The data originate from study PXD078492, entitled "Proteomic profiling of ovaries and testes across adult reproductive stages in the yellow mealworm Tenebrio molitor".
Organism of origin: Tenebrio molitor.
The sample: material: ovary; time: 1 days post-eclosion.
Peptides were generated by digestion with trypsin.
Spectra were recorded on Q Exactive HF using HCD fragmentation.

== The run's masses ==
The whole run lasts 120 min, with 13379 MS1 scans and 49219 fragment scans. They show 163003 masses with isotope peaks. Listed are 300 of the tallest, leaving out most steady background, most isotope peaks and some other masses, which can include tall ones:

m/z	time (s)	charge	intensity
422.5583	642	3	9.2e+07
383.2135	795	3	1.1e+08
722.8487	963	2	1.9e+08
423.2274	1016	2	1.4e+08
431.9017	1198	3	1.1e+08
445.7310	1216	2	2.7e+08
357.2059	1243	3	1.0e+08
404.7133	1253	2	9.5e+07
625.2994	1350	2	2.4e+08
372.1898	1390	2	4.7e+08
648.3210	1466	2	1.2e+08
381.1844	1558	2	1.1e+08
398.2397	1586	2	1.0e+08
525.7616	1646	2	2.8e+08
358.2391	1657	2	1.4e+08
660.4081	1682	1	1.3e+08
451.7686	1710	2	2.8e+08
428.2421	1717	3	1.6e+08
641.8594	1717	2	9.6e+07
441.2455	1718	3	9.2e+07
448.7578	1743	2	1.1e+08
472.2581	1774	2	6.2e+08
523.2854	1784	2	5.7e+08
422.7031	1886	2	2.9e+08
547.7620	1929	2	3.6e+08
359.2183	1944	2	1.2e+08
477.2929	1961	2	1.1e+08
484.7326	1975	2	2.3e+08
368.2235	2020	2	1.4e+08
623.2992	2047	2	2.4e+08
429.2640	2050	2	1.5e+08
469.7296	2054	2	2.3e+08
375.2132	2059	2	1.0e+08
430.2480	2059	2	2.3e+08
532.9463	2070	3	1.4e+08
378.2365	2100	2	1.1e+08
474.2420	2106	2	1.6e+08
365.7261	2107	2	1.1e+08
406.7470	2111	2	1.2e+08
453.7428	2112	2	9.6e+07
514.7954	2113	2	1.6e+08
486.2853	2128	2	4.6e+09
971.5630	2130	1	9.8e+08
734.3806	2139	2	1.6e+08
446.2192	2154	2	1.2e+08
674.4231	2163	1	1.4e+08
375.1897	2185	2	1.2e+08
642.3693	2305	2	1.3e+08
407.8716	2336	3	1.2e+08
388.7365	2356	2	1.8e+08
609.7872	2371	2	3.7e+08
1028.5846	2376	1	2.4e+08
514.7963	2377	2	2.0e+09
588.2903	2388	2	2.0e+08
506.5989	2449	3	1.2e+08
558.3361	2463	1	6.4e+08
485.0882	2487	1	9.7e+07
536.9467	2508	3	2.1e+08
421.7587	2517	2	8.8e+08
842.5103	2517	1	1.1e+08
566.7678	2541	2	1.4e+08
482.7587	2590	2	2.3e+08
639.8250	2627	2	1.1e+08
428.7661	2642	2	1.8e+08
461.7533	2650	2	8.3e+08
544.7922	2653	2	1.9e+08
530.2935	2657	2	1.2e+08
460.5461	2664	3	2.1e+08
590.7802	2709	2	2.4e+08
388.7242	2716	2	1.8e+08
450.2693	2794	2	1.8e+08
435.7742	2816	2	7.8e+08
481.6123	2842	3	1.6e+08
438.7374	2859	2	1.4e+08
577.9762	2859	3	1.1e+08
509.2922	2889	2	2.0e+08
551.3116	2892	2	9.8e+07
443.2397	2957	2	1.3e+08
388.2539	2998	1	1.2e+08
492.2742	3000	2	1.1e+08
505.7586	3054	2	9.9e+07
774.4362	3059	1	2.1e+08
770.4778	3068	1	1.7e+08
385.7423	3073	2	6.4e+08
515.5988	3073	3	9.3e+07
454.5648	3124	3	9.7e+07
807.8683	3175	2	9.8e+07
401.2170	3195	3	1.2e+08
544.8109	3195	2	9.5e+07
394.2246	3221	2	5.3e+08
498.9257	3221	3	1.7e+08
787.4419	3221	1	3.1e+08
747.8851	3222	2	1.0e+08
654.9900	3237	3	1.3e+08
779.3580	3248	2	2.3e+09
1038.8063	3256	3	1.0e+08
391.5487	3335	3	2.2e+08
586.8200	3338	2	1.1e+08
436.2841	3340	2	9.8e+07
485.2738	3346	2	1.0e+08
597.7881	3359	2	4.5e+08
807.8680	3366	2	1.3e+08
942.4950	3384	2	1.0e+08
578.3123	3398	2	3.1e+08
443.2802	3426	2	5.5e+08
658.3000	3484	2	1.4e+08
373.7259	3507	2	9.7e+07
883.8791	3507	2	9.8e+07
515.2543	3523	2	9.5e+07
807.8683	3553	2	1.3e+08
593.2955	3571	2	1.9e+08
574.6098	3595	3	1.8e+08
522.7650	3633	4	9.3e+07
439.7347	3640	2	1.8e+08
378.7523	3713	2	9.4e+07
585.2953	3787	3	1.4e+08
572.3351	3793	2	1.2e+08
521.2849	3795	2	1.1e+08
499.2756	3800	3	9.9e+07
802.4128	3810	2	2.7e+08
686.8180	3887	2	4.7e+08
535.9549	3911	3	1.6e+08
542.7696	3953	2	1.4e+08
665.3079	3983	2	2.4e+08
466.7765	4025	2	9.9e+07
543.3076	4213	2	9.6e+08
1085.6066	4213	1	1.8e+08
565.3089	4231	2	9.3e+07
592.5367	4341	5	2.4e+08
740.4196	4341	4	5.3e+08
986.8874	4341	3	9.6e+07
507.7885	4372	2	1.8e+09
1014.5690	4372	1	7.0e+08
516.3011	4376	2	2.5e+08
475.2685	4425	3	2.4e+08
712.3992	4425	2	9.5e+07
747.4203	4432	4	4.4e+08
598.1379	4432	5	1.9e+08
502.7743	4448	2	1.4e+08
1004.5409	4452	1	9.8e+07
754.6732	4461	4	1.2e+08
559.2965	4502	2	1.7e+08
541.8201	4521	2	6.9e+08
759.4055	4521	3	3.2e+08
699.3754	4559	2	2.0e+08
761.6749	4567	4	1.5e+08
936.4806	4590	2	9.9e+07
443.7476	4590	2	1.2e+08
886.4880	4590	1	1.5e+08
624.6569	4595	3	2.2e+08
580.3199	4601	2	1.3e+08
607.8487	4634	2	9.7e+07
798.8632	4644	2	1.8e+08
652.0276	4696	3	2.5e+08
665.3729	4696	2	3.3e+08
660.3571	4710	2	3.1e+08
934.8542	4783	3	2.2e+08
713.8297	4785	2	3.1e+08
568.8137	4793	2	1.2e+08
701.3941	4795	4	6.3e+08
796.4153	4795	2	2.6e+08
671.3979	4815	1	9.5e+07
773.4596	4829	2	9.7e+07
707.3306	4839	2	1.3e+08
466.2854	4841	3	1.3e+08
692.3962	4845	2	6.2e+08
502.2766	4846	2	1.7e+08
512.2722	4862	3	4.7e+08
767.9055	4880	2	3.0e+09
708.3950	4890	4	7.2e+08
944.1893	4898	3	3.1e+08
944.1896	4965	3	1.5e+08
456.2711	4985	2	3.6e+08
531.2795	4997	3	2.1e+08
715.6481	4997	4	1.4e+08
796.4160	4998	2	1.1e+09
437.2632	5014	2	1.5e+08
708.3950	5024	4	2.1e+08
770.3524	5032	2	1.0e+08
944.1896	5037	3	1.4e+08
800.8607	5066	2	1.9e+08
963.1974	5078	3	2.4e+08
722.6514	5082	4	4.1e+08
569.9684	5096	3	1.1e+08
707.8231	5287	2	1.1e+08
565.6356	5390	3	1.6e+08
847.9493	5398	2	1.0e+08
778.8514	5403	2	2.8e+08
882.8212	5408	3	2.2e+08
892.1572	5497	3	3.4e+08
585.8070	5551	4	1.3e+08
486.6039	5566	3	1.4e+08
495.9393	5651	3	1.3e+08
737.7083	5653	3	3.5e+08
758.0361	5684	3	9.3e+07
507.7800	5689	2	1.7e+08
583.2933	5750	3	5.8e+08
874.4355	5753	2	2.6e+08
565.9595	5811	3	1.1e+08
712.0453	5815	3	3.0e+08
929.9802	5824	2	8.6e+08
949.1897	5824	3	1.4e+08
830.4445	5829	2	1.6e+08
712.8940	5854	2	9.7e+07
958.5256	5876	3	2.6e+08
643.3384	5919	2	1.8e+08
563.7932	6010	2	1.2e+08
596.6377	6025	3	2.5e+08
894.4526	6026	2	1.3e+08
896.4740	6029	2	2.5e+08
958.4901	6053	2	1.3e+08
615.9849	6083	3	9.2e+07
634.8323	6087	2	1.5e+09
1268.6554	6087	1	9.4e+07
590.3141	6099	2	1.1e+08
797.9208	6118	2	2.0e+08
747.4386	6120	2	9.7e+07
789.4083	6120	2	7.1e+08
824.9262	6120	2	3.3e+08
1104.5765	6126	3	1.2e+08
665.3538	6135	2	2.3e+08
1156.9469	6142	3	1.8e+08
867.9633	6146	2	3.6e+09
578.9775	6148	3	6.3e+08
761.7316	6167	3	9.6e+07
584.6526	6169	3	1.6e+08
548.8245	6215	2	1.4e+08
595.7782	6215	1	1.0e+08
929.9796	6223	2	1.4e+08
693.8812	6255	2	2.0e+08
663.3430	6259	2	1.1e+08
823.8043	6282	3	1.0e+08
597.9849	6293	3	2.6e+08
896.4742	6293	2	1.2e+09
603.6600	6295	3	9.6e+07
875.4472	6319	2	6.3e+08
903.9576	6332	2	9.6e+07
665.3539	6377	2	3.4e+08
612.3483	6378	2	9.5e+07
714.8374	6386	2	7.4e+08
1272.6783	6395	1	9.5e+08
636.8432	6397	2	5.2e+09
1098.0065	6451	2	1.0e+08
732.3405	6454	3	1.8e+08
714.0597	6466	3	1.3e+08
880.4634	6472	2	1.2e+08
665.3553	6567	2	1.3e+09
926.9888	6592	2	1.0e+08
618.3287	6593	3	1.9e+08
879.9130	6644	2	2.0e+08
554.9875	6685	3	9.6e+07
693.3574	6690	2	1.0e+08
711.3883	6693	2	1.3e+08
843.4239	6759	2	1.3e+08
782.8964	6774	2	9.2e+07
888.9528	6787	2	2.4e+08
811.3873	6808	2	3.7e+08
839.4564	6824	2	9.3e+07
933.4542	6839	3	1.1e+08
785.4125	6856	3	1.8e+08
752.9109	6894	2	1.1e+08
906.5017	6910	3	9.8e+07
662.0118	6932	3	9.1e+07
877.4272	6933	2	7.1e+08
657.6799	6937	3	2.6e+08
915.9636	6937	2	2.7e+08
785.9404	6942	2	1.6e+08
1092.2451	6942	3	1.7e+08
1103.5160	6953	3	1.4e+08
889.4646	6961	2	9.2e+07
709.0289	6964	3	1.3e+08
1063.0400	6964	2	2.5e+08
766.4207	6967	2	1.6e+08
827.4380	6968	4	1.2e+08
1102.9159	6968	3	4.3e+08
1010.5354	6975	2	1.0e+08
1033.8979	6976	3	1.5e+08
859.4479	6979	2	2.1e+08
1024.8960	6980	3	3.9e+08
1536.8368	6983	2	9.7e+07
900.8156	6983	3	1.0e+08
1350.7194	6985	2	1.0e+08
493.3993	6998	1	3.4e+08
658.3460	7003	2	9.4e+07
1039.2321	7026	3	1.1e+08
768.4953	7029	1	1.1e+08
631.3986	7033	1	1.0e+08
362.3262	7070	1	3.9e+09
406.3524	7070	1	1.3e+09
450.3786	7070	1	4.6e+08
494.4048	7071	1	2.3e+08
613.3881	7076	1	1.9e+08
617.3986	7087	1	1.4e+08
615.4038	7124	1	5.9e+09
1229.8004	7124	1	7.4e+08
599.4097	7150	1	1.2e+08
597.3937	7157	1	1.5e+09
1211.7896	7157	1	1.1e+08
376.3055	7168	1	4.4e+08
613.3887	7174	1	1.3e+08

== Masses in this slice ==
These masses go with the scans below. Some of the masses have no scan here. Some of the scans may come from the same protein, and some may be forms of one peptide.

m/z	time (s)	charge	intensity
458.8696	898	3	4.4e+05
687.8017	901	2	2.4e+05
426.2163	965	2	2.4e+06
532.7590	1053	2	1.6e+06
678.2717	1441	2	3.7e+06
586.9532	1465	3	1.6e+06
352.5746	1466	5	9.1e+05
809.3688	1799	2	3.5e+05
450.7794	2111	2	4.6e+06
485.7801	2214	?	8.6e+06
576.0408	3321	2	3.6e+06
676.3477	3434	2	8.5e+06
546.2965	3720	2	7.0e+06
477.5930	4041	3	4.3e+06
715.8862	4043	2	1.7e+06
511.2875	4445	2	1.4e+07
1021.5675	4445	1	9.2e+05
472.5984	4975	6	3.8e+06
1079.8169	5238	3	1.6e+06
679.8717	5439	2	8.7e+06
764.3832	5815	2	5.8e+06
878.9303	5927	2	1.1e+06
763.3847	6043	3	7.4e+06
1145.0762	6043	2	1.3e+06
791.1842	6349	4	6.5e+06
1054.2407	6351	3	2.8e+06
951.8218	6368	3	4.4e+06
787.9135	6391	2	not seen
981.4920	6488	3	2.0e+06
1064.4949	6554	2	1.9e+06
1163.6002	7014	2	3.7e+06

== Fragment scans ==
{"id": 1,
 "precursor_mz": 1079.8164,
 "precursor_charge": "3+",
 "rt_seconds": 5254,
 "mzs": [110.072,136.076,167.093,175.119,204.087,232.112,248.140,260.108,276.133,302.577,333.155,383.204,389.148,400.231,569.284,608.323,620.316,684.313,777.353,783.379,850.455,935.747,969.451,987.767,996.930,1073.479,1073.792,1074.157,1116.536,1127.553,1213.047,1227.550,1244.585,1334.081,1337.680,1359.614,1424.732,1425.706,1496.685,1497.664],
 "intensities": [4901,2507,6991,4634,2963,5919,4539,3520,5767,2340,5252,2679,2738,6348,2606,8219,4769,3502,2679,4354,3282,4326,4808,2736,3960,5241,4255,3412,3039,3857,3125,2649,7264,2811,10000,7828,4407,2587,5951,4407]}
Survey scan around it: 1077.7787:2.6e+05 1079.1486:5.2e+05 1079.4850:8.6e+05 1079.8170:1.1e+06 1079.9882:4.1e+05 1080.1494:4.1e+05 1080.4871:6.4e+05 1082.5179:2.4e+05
Fragment matches: none made
Proposed sequence: no confident match

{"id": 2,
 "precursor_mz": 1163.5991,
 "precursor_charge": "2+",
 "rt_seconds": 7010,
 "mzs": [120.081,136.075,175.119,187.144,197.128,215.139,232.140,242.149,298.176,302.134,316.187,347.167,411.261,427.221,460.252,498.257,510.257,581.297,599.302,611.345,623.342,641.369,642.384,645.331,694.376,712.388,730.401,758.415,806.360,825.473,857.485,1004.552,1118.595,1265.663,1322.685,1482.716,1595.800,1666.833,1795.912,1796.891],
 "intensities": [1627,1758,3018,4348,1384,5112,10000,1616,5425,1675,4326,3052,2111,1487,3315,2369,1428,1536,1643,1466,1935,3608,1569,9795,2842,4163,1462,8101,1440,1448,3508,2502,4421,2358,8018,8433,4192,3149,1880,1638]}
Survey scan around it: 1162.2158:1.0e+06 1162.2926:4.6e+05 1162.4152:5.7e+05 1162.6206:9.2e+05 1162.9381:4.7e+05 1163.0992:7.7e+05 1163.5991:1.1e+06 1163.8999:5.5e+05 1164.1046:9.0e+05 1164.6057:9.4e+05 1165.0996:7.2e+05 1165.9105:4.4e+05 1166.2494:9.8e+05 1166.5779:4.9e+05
Fragment matches:
y1 +R: 175.119
y2 +G: 232.140
y3 +D: 347.167
y4 +L: 460.252
y6 +GQ: 645.331
y7 +L: 758.415
y8 +V: 857.485
y9 +F: 1004.552
y10 +N: 1118.595
y11 +F: 1265.663
y12 +G: 1322.685
y13 +C(cam): 1482.716
y14 +L: 1595.800
y15 +A: 1666.833
b2 +TI: 215.139
b3 +T: 316.187
b7: 730.401
b2-18: 197.128
b3-18: 298.176
b4-18: 411.261
b7-18: 712.388
b8-18: 825.473
a2: 187.144
int. QL: 242.149
int. TEA: 302.134
imm(F): 120.081
Proposed sequence: TITLTEALC(cam)GFNFVLGQLDGR selected as M+1
Assignment confidence: 0.99
Close rivals: nothing close
Source protein: Uncharacterized protein (GEV33_014077, A0A8J6H5Y3)

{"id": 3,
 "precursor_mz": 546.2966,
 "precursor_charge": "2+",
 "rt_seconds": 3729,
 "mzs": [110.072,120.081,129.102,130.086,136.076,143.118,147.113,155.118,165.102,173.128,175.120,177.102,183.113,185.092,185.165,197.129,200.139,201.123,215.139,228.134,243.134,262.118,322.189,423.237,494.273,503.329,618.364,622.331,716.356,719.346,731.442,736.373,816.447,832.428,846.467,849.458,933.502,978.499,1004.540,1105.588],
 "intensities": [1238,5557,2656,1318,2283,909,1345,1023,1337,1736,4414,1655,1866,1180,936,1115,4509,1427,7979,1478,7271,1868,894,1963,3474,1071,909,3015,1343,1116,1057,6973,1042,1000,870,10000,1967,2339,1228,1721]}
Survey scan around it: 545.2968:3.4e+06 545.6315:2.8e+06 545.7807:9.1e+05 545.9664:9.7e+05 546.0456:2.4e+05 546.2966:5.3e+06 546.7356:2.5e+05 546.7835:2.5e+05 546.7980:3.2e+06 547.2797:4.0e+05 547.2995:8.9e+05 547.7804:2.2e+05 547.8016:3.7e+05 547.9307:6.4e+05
Fragment matches:
y1 +R: 175.120
y2 +F: 322.189
y3 +T: 423.237
y4 +A: 494.273
y5 +Q: 622.331
y6 +N: 736.373
y7 +L: 849.458
y8 +E: 978.499
b2 +LE: 243.134
y6-17: 719.346
y7-17: 832.428
a2: 215.139
imm(F): 120.081
Proposed sequence: LELNQATFR
Assignment confidence: 0.99
Close rivals: nothing close
Source protein: Transaldolase (GEV33_006902, A0A8J6LBL0)
Apparently also in the isolation window: NLTTVTASDLDTVKR, charge 3, m/z 545.30; its peaks: b2 228.134, y4 503.329, y6 731.442, y7 846.467, y8 933.502, y9 1004.540, y10 1105.588

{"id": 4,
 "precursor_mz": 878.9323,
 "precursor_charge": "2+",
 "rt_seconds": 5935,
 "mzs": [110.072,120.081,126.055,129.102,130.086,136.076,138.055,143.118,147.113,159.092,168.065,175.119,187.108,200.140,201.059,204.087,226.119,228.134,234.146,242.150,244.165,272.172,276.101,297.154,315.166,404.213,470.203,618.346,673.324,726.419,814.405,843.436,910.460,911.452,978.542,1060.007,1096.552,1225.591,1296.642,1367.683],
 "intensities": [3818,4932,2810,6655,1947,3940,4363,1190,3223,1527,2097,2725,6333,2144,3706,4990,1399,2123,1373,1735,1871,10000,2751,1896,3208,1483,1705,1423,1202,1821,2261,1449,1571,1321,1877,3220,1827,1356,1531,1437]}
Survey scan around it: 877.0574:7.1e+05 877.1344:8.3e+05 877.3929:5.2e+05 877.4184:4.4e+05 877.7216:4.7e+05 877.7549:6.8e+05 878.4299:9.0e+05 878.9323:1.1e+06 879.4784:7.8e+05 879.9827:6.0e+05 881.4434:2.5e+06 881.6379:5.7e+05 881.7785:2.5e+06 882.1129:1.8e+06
Fragment matches:
y1 +K: 147.113
y4 +GAE: 404.213
y6 +TI: 618.346
y8 +YE: 910.460
y10 +SV: 1096.552
y11 +E: 1225.591
y12 +A: 1296.642
y13 +A: 1367.683
b3 +SGM: 276.101
y1-18: 129.102
y1-17: 130.086
int. IGA: 242.150
imm(Y): 136.076
Proposed sequence: SGMLAAESVYETIGAEK selected as M+1
Assignment confidence: 0.99
Close rivals: nothing close
Source protein: Electron transfer flavoprotein-ubiquinone oxidoreductase (GEV33_010012, A0A8J6L984)

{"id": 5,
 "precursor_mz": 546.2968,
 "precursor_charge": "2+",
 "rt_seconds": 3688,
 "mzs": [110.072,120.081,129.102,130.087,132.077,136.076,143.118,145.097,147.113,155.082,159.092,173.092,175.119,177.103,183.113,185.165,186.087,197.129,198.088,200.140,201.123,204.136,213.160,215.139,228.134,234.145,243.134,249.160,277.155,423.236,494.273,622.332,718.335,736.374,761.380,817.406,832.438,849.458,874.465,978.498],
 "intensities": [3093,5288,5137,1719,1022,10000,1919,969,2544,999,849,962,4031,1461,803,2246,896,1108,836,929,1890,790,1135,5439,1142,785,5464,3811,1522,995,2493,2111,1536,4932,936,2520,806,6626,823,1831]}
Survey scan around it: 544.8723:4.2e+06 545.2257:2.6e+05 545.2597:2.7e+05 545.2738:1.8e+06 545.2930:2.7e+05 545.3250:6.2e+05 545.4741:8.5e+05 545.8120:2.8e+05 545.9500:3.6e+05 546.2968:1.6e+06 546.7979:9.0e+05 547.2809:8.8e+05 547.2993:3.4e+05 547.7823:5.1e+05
The same precursor as scan 3. Recurring here: that scan's b2, y1, y3, y4, y5, y6, y7 and y8.
Fragment matches:
y1 +R: 175.119
y3 +TF: 423.236
y4 +A: 494.273
y5 +Q: 622.332
y6 +N: 736.374
y7 +L: 849.458
y8 +E: 978.498
b2 +LE: 243.134
y7-17: 832.438
a2: 215.139
int. AT-28: 145.097
int. AT-18: 155.082
int. AT: 173.092
int. LN-28: 200.140
int. LN: 228.134
imm(F): 120.081
Proposed sequence: LELNQATFR
Assignment confidence: 0.99
Close rivals: nothing close
Source protein: Transaldolase (GEV33_006902, A0A8J6LBL0)

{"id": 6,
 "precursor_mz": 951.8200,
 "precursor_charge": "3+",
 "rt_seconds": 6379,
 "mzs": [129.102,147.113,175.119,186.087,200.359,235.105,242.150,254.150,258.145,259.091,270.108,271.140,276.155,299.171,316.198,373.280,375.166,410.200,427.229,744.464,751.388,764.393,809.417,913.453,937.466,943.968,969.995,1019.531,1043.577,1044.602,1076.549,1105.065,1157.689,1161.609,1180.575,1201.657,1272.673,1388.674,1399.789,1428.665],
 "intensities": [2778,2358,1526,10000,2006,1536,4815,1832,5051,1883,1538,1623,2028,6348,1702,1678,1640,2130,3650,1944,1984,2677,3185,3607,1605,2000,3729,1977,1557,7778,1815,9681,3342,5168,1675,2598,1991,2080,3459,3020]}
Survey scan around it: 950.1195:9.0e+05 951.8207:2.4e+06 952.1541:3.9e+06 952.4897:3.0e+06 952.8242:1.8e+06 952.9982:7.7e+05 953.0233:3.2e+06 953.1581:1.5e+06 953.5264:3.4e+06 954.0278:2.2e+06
Fragment matches:
y1 +K: 147.113
y2 +E: 276.155
y1-18: 129.102
y2-18: 258.145
Proposed sequence: IFFRGEGDQ(deam)QPDVEPGDVIIILHEK selected as M+1
Assignment confidence: 0.25
Close rivals: IFFRGEGDQQ(deam)PDVEPGDVIIILHEK selected as M+1 (confidence 0.15)
Source protein: Uncharacterized protein (GEV33_014077, A0A8J6H5Y3), if the peptide is right

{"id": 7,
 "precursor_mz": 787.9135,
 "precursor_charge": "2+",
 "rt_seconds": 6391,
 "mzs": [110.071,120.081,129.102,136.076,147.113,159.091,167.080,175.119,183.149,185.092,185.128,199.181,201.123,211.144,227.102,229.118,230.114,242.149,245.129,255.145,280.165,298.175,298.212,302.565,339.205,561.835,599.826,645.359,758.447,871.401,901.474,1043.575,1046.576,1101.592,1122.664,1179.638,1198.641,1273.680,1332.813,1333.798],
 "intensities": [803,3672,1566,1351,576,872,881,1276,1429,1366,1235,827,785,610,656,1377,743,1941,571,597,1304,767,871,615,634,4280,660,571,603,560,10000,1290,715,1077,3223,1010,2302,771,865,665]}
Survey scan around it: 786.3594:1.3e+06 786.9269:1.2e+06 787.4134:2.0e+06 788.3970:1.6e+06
Fragment matches:
y1 +R: 175.119
y8: 901.474
y10 +SI: 1101.592
y11 +P: 1198.641
y11^2+: 599.826
b2 +ID: 229.118
a2: 201.123
int. PSI-18: 280.165
int. PSI: 298.175
imm(F): 120.081
Proposed sequence: IDFPSIPNSLEVSR selected as M+1
Assignment confidence: 0.75
Close rivals: nothing close
Source protein: Mannosyl-glycoprotein endo-beta-N-acetylglucosaminidase (GEV33_011274, A0A8J6HBY1), if the peptide is right

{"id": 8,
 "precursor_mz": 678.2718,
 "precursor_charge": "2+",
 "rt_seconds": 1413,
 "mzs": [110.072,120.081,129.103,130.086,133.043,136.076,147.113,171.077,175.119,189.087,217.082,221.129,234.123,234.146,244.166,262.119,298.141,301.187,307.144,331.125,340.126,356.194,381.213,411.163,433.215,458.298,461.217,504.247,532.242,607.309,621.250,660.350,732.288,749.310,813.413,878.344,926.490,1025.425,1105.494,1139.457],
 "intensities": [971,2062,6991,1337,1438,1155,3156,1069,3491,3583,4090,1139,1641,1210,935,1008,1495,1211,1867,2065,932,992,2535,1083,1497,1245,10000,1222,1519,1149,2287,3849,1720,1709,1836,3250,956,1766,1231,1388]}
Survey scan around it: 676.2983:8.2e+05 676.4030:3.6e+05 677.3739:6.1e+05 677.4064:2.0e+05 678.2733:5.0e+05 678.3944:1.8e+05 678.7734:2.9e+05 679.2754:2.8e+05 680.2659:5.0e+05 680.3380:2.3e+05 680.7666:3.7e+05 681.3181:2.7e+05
Fragment matches:
y1 +K: 147.113
y2 +C(cam): 307.144
y4 +PG: 461.217
y5 +C(cam): 621.250
y6 +Q: 749.310
y7 +E: 878.344
y8 +F: 1025.425
y9 +N: 1139.457
b2 +SE: 217.082
b3 +N: 331.125
y1-18: 129.103
y1-17: 130.086
y6-17: 732.288
a2: 189.087
int. NF-28: 234.123
int. NF: 262.119
imm(F): 120.081
imm(C(cam)): 133.043
Proposed sequence: SENFEQC(cam)PGC(cam)K
Assignment confidence: 0.99
Close rivals: nothing close
Source protein: Uncharacterized protein (GEV33_014077, A0A8J6H5Y3)

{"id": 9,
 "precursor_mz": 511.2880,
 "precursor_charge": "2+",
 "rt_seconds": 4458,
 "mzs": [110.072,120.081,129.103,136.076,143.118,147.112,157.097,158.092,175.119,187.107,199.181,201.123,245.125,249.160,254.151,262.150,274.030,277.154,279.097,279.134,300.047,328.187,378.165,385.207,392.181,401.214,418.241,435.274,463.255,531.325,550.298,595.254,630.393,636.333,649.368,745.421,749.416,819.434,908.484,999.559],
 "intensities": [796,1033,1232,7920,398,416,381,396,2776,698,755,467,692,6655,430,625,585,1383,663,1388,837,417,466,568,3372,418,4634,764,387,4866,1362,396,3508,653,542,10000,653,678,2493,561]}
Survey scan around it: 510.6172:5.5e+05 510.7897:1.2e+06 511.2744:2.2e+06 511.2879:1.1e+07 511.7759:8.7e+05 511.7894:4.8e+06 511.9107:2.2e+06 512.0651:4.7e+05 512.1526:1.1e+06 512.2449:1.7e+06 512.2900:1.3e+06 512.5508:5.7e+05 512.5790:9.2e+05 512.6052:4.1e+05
Fragment matches:
y1 +R: 175.119
y2 +S: 262.150
y4 +GV: 418.241
y5 +L: 531.325
y6 +V: 630.393
y7 +D: 745.421
y8 +Y: 908.484
b2 +LY: 277.154
b3 +D: 392.181
y1-17: 158.092
y2-17: 245.125
y4-17: 401.214
a2: 249.160
int. GV-28: 129.103
int. GV: 157.097
int. VS: 187.107
int. YD: 279.097
int. DVL: 328.187
int. YDV: 378.165
int. DVLG: 385.207
imm(Y): 136.076
Proposed sequence: LYDVLGVSR
Assignment confidence: 0.99
Close rivals: nothing close
Source protein: Uncharacterized protein (GEV33_014077, A0A8J6H5Y3)

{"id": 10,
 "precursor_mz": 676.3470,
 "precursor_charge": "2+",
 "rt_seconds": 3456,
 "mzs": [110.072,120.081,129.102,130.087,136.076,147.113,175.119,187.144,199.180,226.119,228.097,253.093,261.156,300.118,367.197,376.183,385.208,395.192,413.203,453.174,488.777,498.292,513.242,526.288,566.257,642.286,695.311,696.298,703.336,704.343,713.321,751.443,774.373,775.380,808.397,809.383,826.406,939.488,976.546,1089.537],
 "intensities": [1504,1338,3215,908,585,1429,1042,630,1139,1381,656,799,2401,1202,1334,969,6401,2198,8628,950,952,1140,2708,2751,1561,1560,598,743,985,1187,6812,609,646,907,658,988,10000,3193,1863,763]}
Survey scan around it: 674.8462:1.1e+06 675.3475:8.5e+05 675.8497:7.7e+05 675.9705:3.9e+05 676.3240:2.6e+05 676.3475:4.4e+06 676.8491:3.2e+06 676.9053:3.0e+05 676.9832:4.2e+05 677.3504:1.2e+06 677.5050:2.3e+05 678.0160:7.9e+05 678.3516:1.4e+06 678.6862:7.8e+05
Fragment matches:
y1 +K: 147.113
y7: 751.443
y9 +PQ: 976.546
y9^2+: 488.777
y1-18: 129.102
y1-17: 130.087
b3-18: 228.097
imm(Y): 136.076
Proposed sequence: ASSEPQTYGIGLK selected as M+1
Assignment confidence: 0.70
Close rivals: nothing close
Source protein: Electron transfer flavoprotein-ubiquinone oxidoreductase (GEV33_010012, A0A8J6L984), if the peptide is right

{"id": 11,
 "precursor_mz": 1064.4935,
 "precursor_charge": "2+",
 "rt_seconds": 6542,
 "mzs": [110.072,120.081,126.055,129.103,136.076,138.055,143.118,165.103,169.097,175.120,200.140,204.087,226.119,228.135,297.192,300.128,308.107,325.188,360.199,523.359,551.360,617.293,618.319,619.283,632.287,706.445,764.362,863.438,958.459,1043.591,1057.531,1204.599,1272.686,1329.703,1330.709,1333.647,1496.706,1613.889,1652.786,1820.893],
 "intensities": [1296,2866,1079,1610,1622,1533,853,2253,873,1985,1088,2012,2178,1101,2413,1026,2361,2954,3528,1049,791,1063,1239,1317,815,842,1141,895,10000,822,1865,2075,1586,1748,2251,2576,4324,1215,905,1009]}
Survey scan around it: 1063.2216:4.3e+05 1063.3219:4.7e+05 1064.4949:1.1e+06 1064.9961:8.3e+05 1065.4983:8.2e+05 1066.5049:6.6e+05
Fragment matches:
y1 +R: 175.120
y3 +GQ: 360.199
y6 +SGD: 619.283
y9 +PLE: 958.459
y10 +V: 1057.531
y11 +F: 1204.599
y12 +E: 1333.647
y13 +Y: 1496.706
y15 +GV: 1652.786
y17 +PA: 1820.893
b2 +FC(cam): 308.107
b6: 632.287
int. PA: 169.097
int. PAG: 226.119
int. AGV: 228.135
int. PAGV: 325.188
int. PAGVYE: 617.293
imm(F): 120.081
imm(Y): 136.076
Proposed sequence: FC(cam)PAGVYEFVPLESGDGQR
Assignment confidence: 0.99
Close rivals: nothing close
Source protein: Electron transfer flavoprotein-ubiquinone oxidoreductase (GEV33_010012, A0A8J6L984)

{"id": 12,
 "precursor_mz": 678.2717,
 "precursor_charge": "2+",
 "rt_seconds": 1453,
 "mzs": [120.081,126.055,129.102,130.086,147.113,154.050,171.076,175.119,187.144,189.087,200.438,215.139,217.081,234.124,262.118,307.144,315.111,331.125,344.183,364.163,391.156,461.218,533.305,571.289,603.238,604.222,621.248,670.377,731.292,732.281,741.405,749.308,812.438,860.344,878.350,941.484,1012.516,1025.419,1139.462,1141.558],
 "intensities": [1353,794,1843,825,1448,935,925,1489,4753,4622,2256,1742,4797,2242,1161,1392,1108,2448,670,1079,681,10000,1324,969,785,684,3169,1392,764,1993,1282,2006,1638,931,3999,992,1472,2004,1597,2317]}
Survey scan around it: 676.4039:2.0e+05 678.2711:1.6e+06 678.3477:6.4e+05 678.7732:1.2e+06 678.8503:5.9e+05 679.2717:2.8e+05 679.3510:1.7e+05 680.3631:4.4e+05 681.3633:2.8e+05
The same precursor as scan 8. Shared peaks include scan 8's y1, y2, y4, y5, y6, y7, y8 and y9.
Fragment matches:
y1 +K: 147.113
y2 +C(cam): 307.144
y3 +G: 364.163
y4 +P: 461.218
y5 +C(cam): 621.248
y6 +Q: 749.308
y7 +E: 878.350
y8 +F: 1025.419
y9 +N: 1139.462
b2 +SE: 217.081
b3 +N: 331.125
y1-18: 129.102
y1-17: 130.086
y5-17: 604.222
y6-17: 732.281
y7-18: 860.344
a2: 189.087
int. NF-28: 234.124
int. NF: 262.118
int. C(cam)PG: 315.111
imm(F): 120.081
Proposed sequence: SENFEQC(cam)PGC(cam)K
Assignment confidence: 0.99
Close rivals: nothing close
Source protein: Uncharacterized protein (GEV33_014077, A0A8J6H5Y3)

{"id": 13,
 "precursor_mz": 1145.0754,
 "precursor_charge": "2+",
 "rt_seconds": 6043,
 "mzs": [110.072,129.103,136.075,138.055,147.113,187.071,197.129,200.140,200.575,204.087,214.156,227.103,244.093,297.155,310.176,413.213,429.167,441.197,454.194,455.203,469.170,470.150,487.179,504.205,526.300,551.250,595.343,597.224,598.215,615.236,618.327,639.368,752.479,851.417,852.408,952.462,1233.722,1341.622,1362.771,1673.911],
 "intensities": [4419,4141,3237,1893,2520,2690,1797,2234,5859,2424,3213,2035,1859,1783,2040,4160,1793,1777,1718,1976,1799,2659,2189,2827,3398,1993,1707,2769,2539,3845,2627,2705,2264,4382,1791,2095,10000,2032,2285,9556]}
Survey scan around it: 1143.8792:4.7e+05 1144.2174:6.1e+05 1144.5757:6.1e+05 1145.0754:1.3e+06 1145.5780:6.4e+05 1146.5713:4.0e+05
Fragment matches:
y1 +K: 147.113
y3 +HE: 413.213
y4 +L: 526.300
y11: 1233.722
y12 +E: 1362.771
y15 +PDV: 1673.911
b2 +GE: 187.071
b3 +G: 244.093
b5 +DQ: 487.179
b6 +Q: 615.236
y1-18: 129.103
b5-18: 469.170
b5-17: 470.150
b6-18: 597.224
b6-17: 598.215
int. EP: 227.103
int. PDVE: 441.197
int. PGDVII: 595.343
imm(H): 110.072
Proposed sequence: GEGDQQPDVEPGDVIIILHEK selected as M+1
Assignment confidence: 0.99
Close rivals: nothing close
Source protein: Uncharacterized protein (GEV33_014077, A0A8J6H5Y3)

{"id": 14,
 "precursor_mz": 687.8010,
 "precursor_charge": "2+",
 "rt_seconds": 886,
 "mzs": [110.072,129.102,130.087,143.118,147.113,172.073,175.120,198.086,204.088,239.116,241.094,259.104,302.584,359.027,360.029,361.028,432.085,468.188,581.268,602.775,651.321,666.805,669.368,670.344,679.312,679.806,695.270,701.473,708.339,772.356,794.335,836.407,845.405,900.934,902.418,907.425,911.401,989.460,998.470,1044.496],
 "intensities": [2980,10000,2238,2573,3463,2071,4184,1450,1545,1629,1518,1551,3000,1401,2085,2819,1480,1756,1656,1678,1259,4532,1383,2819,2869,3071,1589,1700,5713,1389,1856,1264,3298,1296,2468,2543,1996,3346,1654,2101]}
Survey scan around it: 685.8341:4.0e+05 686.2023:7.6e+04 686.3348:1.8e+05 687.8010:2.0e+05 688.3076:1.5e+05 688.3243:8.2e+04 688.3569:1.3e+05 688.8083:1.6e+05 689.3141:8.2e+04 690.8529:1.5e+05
Fragment matches:
y1 +K: 147.113
y6: 695.270
y7 +V: 794.335
y8 +L: 907.425
y9 +H: 1044.496
b4: 468.188
b5 +L: 581.268
y1-18: 129.102
y1-17: 130.087
imm(H): 110.072
Proposed sequence: NDTHLVSC(cam)ADDK
Assignment confidence: 0.90
Close rivals: nothing close
Source protein: Mannosyl-glycoprotein endo-beta-N-acetylglucosaminidase (GEV33_011274, A0A8J6HBY1)

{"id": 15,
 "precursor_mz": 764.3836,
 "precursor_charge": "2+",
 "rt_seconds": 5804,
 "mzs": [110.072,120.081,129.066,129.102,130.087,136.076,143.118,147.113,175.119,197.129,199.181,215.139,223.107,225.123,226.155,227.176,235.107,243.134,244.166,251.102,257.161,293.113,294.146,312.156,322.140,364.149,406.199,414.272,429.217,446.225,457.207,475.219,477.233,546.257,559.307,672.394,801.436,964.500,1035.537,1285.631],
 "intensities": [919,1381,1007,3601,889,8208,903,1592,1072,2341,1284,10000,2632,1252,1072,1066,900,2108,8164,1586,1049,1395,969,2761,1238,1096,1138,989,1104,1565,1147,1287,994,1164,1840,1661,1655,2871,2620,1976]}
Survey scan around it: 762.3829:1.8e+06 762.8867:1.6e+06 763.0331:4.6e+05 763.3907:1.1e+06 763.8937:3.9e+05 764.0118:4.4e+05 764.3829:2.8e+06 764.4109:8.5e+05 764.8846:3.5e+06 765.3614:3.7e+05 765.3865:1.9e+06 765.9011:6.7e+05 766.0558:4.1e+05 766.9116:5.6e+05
Fragment matches:
y1 +K: 147.113
y2 +P: 244.166
y4 +SD: 446.225
y5 +L: 559.307
y6 +I: 672.394
y7 +E: 801.436
y8 +Y: 964.500
y9 +A: 1035.537
y11 +SY: 1285.631
b2 +EI: 243.134
y1-18: 129.102
y1-17: 130.087
y2-18: 226.155
b2-18: 225.123
b3-18: 312.156
b4-18: 475.219
b5-18: 546.257
a2: 215.139
int. IL-28: 199.181
int. SY-28: 223.107
int. IL: 227.176
int. YA: 235.107
int. SY: 251.102
int. YE: 293.113
int. SYA: 322.140
int. AYE: 364.149
int. YEI: 406.199
int. AYEI: 477.233
imm(Y): 136.076
Proposed sequence: EISYAYEILSDPK
Assignment confidence: 0.99
Close rivals: nothing close
Source protein: Uncharacterized protein (GEV33_014077, A0A8J6H5Y3)

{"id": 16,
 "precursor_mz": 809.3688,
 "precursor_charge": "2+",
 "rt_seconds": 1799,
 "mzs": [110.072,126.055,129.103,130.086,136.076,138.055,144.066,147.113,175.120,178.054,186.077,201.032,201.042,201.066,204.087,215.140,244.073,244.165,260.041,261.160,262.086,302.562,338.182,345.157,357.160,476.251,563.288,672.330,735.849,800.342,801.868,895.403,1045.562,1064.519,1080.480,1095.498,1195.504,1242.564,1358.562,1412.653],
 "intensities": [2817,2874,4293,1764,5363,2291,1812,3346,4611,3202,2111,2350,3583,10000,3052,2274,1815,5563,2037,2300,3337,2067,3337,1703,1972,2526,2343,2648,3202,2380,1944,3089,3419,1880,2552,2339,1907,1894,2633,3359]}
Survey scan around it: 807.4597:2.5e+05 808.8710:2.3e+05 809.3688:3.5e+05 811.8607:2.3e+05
Fragment matches:
y1 +K: 147.113
y8: 895.403
y10 +AE: 1095.498
y11 +F: 1242.564
b2 +C(cam)T: 262.086
y1-18: 129.103
y1-17: 130.086
b2-18: 244.073
b3-18: 357.160
p-17^2+: 800.342
int. HLS: 338.182
imm(H): 110.072
Proposed sequence: C(cam)TIFAEGC(cam)HGHLSK selected as M+1
Assignment confidence: 0.90
Close rivals: nothing close
Source protein: Electron transfer flavoprotein-ubiquinone oxidoreductase (GEV33_010012, A0A8J6L984)

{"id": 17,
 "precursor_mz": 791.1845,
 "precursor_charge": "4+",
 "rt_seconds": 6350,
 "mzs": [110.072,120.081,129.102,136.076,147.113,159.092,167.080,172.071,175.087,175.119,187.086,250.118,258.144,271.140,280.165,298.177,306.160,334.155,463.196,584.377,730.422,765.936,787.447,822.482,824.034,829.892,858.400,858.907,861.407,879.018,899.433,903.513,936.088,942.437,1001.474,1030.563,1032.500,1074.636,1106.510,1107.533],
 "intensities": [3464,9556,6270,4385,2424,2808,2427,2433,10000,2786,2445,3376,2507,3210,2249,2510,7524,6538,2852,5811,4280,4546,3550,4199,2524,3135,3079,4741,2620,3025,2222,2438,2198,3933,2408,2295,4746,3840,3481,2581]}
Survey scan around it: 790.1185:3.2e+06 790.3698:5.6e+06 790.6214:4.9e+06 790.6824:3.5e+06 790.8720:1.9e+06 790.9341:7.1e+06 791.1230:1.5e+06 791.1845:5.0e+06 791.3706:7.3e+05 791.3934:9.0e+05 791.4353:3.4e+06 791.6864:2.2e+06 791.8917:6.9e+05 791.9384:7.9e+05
Fragment matches:
y1 +K: 147.113
y5: 584.377
y9: 1074.636
y13^2+: 730.422
y14^2+ +A: 765.936
y15^2+ +L: 822.482
y16^2+ +I: 879.018
b10: 1106.510
y1-18: 129.102
y2-17: 258.144
a2: 250.118
int. PSL-18: 280.165
int. PSL: 298.177
imm(Y): 136.076
Proposed sequence: NYKPTDATTNPSLILAASNLAQYKPLVQK selected as M+2
Assignment confidence: 0.90
Close rivals: nothing close
Source protein: Transaldolase (GEV33_006902, A0A8J6LBL0)

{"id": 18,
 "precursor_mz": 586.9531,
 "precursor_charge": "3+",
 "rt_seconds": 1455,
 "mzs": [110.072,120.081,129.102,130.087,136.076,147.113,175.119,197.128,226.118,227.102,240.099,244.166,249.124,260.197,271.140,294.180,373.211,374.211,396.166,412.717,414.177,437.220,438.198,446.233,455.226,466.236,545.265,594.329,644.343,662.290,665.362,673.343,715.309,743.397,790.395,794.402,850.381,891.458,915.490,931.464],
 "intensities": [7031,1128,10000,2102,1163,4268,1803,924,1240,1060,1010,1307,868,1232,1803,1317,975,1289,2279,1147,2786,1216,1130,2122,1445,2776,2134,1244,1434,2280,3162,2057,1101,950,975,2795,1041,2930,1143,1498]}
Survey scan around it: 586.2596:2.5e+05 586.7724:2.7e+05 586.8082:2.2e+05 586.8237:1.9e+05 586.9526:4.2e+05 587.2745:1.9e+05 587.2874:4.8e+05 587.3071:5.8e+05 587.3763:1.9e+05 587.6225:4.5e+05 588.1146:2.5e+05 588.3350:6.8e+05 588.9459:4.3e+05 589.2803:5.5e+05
Fragment matches:
y1 +K: 147.113
y2 +F: 294.180
y5 +GDK: 594.329
y6 +A: 665.362
y7 +E: 794.402
y8 +P: 891.458
y8^2+: 446.233
y12^2+: 673.343
b3 +EFH: 414.177
y1-18: 129.102
y1-17: 130.087
b3-18: 396.166
b7-18: 850.381
a2: 249.124
int. PE: 227.102
int. PDKN: 455.226
imm(H): 110.072
imm(F): 120.081
Proposed sequence: EFHPDKNPEAGDKFK
Assignment confidence: 0.99
Close rivals: nothing close
Source protein: Uncharacterized protein (GEV33_014077, A0A8J6H5Y3)

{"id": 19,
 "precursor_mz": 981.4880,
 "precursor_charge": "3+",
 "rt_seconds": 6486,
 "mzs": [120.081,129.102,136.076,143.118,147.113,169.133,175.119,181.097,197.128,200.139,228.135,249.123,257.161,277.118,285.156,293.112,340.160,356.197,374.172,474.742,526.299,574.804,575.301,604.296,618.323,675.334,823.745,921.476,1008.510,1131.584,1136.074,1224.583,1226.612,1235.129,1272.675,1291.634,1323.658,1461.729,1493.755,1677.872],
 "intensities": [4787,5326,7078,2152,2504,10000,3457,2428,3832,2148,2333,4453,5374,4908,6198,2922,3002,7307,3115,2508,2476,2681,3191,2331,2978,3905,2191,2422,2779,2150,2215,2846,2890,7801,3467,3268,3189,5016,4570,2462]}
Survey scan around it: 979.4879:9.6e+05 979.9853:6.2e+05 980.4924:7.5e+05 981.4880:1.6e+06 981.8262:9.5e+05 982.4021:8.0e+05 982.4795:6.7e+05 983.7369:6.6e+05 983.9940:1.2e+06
Fragment matches:
y1 +K: 147.113
y6: 604.296
y7 +A: 675.334
y9 +FV: 921.476
y14: 1461.729
y22^2+: 1136.074
y24^2+ +PT: 1235.129
b2 +EF: 277.118
b3 +P: 374.172
b24^2+: 1226.612
y1-18: 129.102
a2: 249.123
int. VAG: 228.135
int. VAGG: 285.156
imm(F): 120.081
Proposed sequence: EFPVPTTVNSASLHPDNTIFVAGGDDLK selected as M+1
Assignment confidence: 0.90
Close rivals: nothing close
Source protein: Mannosyl-glycoprotein endo-beta-N-acetylglucosaminidase (GEV33_011274, A0A8J6HBY1)

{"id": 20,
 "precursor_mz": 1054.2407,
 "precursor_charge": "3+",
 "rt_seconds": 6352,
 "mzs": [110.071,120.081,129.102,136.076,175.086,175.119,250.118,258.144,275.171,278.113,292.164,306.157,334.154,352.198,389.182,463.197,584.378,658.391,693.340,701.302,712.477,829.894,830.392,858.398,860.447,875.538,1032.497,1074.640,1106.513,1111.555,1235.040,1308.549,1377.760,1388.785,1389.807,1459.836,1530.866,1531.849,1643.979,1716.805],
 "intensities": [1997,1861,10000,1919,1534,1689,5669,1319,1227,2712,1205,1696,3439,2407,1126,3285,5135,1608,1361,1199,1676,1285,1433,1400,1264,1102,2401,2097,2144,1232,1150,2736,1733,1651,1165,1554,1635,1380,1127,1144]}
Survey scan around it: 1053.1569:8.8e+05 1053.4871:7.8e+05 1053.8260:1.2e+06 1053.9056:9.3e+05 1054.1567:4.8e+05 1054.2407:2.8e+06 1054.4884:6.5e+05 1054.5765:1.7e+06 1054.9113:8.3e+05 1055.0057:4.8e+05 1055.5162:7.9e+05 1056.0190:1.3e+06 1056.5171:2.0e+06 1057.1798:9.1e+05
Fragment matches:
y2 +QK: 275.171
y5 +PLV: 584.378
y6 +K: 712.477
y7 +Y: 875.538
y9 +AQ: 1074.640
y12 +SNL: 1388.785
y13 +A: 1459.836
y14 +A: 1530.866
y15 +L: 1643.979
y26^2+: 1377.760
b2 +NY: 278.113
b10: 1106.513
y1-18: 129.102
y2-17: 258.144
b3-17: 389.182
b13-18^2+: 693.340
a2: 250.118
int. YK: 292.164
imm(Y): 136.076
Proposed sequence: NYKPTDATTNPSLILAASNLAQYKPLVQK selected as M+1
Assignment confidence: 0.90
Close rivals: nothing close
Source protein: Transaldolase (GEV33_006902, A0A8J6LBL0)

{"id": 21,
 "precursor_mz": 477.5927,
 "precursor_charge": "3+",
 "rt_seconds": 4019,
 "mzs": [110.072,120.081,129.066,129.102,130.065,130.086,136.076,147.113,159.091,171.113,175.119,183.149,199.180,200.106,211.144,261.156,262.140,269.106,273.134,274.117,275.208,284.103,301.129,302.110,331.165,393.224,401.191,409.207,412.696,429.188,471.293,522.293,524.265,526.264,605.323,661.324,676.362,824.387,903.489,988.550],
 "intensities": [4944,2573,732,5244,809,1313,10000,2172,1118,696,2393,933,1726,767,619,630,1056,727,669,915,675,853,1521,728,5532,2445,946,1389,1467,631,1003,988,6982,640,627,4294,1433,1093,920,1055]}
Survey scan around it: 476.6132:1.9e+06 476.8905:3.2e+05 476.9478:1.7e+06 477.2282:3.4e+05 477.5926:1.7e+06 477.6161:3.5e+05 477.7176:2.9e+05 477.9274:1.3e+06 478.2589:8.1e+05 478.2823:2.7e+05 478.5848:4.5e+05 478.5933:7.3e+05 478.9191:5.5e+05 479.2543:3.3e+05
Fragment matches:
y1 +K: 147.113
y2 +K: 275.208
y5 +NTD: 605.323
y6 +A: 676.362
y8 +NI: 903.489
y1-18: 129.102
y1-17: 130.086
a2: 199.180
imm(W): 159.091
Proposed sequence: ILDWNIANTDKK
Assignment confidence: 0.90
Close rivals: nothing close
Source protein: Transaldolase (GEV33_006902, A0A8J6LBL0)

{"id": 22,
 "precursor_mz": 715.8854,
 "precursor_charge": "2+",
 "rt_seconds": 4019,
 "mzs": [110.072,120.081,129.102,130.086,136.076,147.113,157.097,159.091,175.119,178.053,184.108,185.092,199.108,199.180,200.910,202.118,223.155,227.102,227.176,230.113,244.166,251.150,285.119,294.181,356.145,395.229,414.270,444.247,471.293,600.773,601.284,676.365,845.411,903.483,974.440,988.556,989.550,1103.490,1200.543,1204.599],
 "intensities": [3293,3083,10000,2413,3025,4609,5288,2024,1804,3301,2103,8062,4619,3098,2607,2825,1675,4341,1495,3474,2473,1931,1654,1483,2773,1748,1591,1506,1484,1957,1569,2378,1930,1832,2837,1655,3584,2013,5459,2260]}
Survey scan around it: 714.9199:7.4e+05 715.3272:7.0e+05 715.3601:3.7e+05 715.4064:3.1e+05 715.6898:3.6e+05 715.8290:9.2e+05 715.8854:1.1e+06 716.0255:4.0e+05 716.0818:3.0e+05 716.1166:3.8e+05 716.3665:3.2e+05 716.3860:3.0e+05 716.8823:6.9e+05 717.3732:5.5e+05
The same neutral mass as scan 21, in a different charge state and at about the same time. The peaks in common include scan 21's y1, y6 and y8.
Fragment matches:
y1 +K: 147.113
y6: 676.365
y7^2+ +I: 395.229
y8 +N: 903.483
y10 +DW: 1204.599
b2 +IL: 227.176
y1-18: 129.102
y1-17: 130.086
a2: 199.180
imm(W): 159.091
Proposed sequence: ILDWNIANTDKK
Assignment confidence: 0.90
Close rivals: nothing close
Source protein: Transaldolase (GEV33_006902, A0A8J6LBL0)

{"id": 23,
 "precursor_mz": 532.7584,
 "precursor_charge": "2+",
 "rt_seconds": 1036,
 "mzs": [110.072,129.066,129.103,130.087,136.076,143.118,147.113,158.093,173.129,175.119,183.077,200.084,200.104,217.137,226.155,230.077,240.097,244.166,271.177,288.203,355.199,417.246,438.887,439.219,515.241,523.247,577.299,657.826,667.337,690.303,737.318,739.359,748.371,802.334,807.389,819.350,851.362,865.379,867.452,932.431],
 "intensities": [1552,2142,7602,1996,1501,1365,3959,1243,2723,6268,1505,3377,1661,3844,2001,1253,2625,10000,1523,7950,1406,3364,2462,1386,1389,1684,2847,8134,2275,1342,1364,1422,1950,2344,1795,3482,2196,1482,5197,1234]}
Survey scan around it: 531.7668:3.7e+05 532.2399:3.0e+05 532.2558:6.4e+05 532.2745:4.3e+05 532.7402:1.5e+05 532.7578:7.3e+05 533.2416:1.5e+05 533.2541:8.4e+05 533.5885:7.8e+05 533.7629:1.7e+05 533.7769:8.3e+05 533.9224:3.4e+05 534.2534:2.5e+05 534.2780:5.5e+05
Fragment matches:
y1 +K: 147.113
y2 +P: 244.166
y5 +GFE: 577.299
y7 +TE: 807.389
y1-18: 129.103
y1-17: 130.087
y2-18: 226.155
y3-18: 355.199
b2-17: 240.097
b7-18: 802.334
p-18^2+: 523.247
Proposed sequence: QQTEGFEPK selected as M+1
Assignment confidence: 0.99
Close rivals: nothing close
Source protein: Electron transfer flavoprotein-ubiquinone oxidoreductase (GEV33_010012, A0A8J6L984)

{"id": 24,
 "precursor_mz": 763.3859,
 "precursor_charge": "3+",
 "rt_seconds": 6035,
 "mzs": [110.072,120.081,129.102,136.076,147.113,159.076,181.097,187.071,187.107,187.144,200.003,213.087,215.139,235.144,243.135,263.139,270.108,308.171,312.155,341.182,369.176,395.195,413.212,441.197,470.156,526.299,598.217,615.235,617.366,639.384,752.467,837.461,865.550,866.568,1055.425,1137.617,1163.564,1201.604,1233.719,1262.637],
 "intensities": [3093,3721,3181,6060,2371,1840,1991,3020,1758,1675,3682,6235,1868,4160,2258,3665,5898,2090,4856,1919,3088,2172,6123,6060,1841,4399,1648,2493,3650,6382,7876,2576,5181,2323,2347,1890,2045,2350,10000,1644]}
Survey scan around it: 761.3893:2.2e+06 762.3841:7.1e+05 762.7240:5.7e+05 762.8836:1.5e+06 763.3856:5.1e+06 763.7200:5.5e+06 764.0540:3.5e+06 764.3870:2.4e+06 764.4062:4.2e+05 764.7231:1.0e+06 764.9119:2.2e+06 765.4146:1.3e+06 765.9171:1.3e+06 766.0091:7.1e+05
Fragment matches:
y1 +K: 147.113
y3 +HE: 413.212
y4 +L: 526.299
y5 +I: 639.384
y6 +I: 752.467
y7 +I: 865.550
y11: 1233.719
y11^2+: 617.366
y15^2+: 837.461
b2 +GE: 187.071
b6: 615.235
b10: 1055.425
y1-18: 129.102
b5-17: 470.156
b6-17: 598.217
a2: 159.076
int. PD: 213.087
int. PGD: 270.108
int. PDV: 312.155
int. PGDV: 369.176
int. PDVE: 441.197
imm(H): 110.072
Proposed sequence: GEGDQQPDVEPGDVIIILHEK
Assignment confidence: 0.90
Close rivals: nothing close
Source protein: Uncharacterized protein (GEV33_014077, A0A8J6H5Y3)

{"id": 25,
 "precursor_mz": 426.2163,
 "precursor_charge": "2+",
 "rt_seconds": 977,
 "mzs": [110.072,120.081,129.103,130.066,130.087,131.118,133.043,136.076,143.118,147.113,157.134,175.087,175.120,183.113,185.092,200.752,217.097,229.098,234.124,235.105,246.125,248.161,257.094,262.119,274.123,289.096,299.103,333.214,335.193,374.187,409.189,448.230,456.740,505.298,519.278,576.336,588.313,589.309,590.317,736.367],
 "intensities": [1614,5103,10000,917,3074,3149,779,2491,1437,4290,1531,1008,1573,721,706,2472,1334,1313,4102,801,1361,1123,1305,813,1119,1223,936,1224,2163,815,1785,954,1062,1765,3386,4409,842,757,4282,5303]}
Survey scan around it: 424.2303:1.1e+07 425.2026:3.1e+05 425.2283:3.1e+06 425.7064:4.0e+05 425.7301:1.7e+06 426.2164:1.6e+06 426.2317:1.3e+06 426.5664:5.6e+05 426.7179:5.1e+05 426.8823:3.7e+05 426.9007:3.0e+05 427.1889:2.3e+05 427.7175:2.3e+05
Fragment matches:
y1 +K: 147.113
y3 +SV: 333.214
y5 +AD: 519.278
y6 +A: 590.317
b2 +NF: 262.119
y1-18: 129.103
y1-17: 130.087
a2: 234.124
imm(F): 120.081
Proposed sequence: NFAADSVK
Assignment confidence: 0.80
Close rivals: nothing close
Source protein: Transaldolase (GEV33_006902, A0A8J6LBL0), if the peptide is right

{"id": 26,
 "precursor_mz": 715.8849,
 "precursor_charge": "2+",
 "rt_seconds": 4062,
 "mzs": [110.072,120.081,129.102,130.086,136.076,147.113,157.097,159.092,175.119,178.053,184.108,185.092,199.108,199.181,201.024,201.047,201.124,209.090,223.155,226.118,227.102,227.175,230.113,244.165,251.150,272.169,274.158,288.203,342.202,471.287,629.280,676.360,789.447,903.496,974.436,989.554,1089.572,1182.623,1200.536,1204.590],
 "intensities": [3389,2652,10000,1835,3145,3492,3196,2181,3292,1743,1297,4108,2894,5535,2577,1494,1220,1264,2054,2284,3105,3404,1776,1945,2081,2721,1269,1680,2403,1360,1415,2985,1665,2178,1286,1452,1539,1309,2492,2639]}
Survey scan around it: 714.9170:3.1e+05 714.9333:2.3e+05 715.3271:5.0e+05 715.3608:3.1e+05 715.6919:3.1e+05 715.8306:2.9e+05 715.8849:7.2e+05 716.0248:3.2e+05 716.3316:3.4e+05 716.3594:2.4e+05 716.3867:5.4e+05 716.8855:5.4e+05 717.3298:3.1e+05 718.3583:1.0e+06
Same precursor as scan 22. Recurring here: scan 22's b2, y1, y6, y8 and y10.
Fragment matches:
y1 +K: 147.113
y6: 676.360
y7 +I: 789.447
y8 +N: 903.496
y9 +W: 1089.572
y10 +D: 1204.590
b2 +IL: 227.175
b3 +D: 342.202
y1-18: 129.102
y1-17: 130.086
a2: 199.181
imm(W): 159.092
Proposed sequence: ILDWNIANTDKK
Assignment confidence: 0.99
Close rivals: nothing close
Source protein: Transaldolase (GEV33_006902, A0A8J6LBL0)

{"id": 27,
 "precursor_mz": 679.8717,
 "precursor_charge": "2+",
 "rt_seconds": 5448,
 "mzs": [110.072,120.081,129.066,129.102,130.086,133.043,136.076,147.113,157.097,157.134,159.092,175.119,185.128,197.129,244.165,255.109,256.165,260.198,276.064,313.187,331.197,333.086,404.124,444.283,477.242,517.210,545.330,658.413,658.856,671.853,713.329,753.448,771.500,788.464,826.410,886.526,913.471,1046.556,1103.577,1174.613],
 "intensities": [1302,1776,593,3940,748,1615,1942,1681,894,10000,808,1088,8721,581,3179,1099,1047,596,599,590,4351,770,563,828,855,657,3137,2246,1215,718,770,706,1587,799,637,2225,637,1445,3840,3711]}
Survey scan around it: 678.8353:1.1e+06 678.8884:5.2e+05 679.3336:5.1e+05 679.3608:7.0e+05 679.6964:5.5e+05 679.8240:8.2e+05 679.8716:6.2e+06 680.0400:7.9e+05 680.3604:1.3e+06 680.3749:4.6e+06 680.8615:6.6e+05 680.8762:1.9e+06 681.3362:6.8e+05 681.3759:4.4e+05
Fragment matches:
y1 +K: 147.113
y2 +P: 244.165
y3 +S: 331.197
y4 +I: 444.283
y5 +T: 545.330
y6 +L: 658.413
y7 +L: 771.500
y8 +D: 886.526
y9 +C(cam): 1046.556
y10 +G: 1103.577
y11 +A: 1174.613
b2 +AL: 185.128
b3 +A: 256.165
b4 +G: 313.187
y1-18: 129.102
y1-17: 130.086
a2: 157.134
int. AG: 129.066
int. C(cam)D: 276.064
int. GC(cam)D: 333.086
int. AGC(cam)D: 404.124
imm(C(cam)): 133.043
Proposed sequence: ALAGC(cam)DLLTISPK
Assignment confidence: 0.99
Close rivals: nothing close
Source protein: Transaldolase (GEV33_006902, A0A8J6LBL0)

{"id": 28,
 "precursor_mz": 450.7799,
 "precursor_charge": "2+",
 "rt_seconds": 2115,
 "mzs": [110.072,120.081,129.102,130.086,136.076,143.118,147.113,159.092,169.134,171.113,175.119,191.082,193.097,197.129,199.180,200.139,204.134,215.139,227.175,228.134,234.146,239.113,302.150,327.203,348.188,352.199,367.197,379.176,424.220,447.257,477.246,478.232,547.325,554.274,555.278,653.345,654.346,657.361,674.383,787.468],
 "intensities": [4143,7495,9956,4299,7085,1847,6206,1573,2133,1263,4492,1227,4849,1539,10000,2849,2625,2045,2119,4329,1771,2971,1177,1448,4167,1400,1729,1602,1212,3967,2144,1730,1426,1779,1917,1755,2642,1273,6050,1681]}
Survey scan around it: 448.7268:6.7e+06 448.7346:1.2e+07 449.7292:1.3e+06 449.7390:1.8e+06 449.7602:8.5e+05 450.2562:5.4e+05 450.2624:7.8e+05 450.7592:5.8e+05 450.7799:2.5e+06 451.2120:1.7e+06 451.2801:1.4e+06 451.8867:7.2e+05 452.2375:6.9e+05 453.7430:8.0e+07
Fragment matches:
y1 +K: 147.113
y2 +S: 234.146
y3 +N: 348.188
y4 +V: 447.257
y6 +NI: 674.383
y7 +I: 787.468
b2 +II: 227.175
y1-18: 129.102
y1-17: 130.086
y6-17: 657.361
a2: 199.180
int. NIV: 327.203
Proposed sequence: IINIVNSK
Assignment confidence: 0.99
Close rivals: nothing close
Source protein: FAS1 domain-containing protein (GEV33_003150, A0A8J6HTG8)

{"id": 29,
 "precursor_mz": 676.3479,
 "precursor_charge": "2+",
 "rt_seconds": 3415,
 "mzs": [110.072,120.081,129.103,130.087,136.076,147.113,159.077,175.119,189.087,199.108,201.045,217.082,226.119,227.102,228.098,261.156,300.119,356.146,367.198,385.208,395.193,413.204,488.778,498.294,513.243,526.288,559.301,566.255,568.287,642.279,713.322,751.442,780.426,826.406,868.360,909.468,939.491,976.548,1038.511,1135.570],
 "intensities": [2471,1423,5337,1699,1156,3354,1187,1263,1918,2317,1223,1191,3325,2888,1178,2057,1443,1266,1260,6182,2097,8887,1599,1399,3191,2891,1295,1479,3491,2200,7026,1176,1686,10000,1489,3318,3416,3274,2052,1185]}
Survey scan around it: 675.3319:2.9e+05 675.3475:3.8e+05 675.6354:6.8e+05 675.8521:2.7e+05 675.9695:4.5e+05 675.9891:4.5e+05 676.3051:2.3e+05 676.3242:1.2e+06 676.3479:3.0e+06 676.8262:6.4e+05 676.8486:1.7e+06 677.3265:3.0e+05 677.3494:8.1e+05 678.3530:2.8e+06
Fragment matches:
y1 +K: 147.113
y7: 751.442
y9 +PQ: 976.548
y9^2+: 488.778
b2 +AS: 159.077
y1-18: 129.103
y1-17: 130.087
b3-18: 228.098
imm(Y): 136.076
Proposed sequence: ASSEPQTYGIGLK selected as M+1
Assignment confidence: 0.75
Close rivals: nothing close
Source protein: Electron transfer flavoprotein-ubiquinone oxidoreductase (GEV33_010012, A0A8J6L984), if the peptide is right

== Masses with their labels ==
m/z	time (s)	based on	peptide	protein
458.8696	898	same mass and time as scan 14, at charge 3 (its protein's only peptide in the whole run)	NDTHLVSC(cam)ADDK	Mannosyl-glycoprotein endo-beta-N-acetylglucosaminidase (A0A8J6HBY1) (rests on one peptide)
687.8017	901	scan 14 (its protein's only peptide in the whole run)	NDTHLVSC(cam)ADDK	Mannosyl-glycoprotein endo-beta-N-acetylglucosaminidase (A0A8J6HBY1) (rests on one peptide)
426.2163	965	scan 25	NFAADSVK (uncertain)	Transaldolase (A0A8J6LBL0), if the peptide is right
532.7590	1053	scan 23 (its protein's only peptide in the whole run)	QQTEGFEPK selected as M+1	Electron transfer flavoprotein-ubiquinone oxidoreductase (A0A8J6L984) (rests on one peptide)
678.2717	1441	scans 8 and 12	SENFEQC(cam)PGC(cam)K	Uncharacterized protein (A0A8J6H5Y3)
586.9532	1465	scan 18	EFHPDKNPEAGDKFK	Uncharacterized protein (A0A8J6H5Y3)
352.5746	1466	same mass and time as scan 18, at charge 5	EFHPDKNPEAGDKFK	Uncharacterized protein (A0A8J6H5Y3)
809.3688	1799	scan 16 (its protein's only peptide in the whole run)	C(cam)TIFAEGC(cam)HGHLSK selected as M+1	Electron transfer flavoprotein-ubiquinone oxidoreductase (A0A8J6L984) (rests on one peptide)
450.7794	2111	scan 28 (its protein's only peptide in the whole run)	IINIVNSK	FAS1 domain-containing protein (A0A8J6HTG8) (rests on one peptide)
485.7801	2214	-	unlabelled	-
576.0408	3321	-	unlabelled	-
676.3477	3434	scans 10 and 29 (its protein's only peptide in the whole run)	ASSEPQTYGIGLK selected as M+1 (uncertain)	Electron transfer flavoprotein-ubiquinone oxidoreductase (A0A8J6L984), if the peptide is right (rests on one peptide)
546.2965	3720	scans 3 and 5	LELNQATFR	Transaldolase (A0A8J6LBL0)
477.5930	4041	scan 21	ILDWNIANTDKK	Transaldolase (A0A8J6LBL0)
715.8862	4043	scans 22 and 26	ILDWNIANTDKK	Transaldolase (A0A8J6LBL0)
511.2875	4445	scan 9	LYDVLGVSR	Uncharacterized protein (A0A8J6H5Y3)
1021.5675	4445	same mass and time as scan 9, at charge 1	LYDVLGVSR	Uncharacterized protein (A0A8J6H5Y3)
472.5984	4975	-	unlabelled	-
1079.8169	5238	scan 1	unlabelled	-
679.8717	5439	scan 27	ALAGC(cam)DLLTISPK	Transaldolase (A0A8J6LBL0)
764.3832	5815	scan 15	EISYAYEILSDPK	Uncharacterized protein (A0A8J6H5Y3)
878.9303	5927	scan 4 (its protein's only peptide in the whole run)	SGMLAAESVYETIGAEK selected as M+1	Electron transfer flavoprotein-ubiquinone oxidoreductase (A0A8J6L984) (rests on one peptide)
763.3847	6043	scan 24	GEGDQQPDVEPGDVIIILHEK	Uncharacterized protein (A0A8J6H5Y3)
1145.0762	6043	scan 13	GEGDQQPDVEPGDVIIILHEK selected as M+1	Uncharacterized protein (A0A8J6H5Y3)
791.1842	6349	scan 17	NYKPTDATTNPSLILAASNLAQYKPLVQK selected as M+2	Transaldolase (A0A8J6LBL0)
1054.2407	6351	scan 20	NYKPTDATTNPSLILAASNLAQYKPLVQK selected as M+1	Transaldolase (A0A8J6LBL0)
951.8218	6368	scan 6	IFFRGEGDQ(deam)QPDVEPGDVIIILHEK selected as M+1 (only a guess)	Uncharacterized protein (A0A8J6H5Y3), if the peptide is right
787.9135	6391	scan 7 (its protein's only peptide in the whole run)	IDFPSIPNSLEVSR selected as M+1 (uncertain)	Mannosyl-glycoprotein endo-beta-N-acetylglucosaminidase (A0A8J6HBY1), if the peptide is right (rests on one peptide)
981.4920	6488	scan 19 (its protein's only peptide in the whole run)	EFPVPTTVNSASLHPDNTIFVAGGDDLK selected as M+1	Mannosyl-glycoprotein endo-beta-N-acetylglucosaminidase (A0A8J6HBY1) (rests on one peptide)
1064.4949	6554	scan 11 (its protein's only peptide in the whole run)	FC(cam)PAGVYEFVPLESGDGQR	Electron transfer flavoprotein-ubiquinone oxidoreductase (A0A8J6L984) (rests on one peptide)
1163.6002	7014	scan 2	TITLTEALC(cam)GFNFVLGQLDGR selected as M+1	Uncharacterized protein (A0A8J6H5Y3)

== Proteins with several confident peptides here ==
- Scans 2, 8, 9, 12, 13, 15, 18 and 24: 6 peptides of Uncharacterized protein (GEV33_014077, A0A8J6H5Y3). These scans cover residues 1255-1263, 1280-1307, 1399-1409, 1481-1501 and 1518-1538 of its 1657 residues. Scan 6 may belong here too.
- Scans 3, 5, 17, 20, 21, 22, 26 and 27: 4 peptides of Transaldolase (GEV33_006902, A0A8J6LBL0). These scans cover residues 36-64, 193-204, 246-258 and 287-295 of its 336 residues. Scan 25 may belong here too.
- Scans 4, 11, 16 and 23: 4 peptides of Electron transfer flavoprotein-ubiquinone oxidoreductase (GEV33_010012, A0A8J6L984). These scans cover residues 180-193, 345-370 and 496-514 of its 553 residues. Scans 10 and 29 may belong here too.
- Scans 14 and 19: 2 peptides of Mannosyl-glycoprotein endo-beta-N-acetylglucosaminidase (GEV33_011274, A0A8J6HBY1). These scans cover residues 752-763 and 818-845 of its 1914 residues. Scan 7 may belong here too.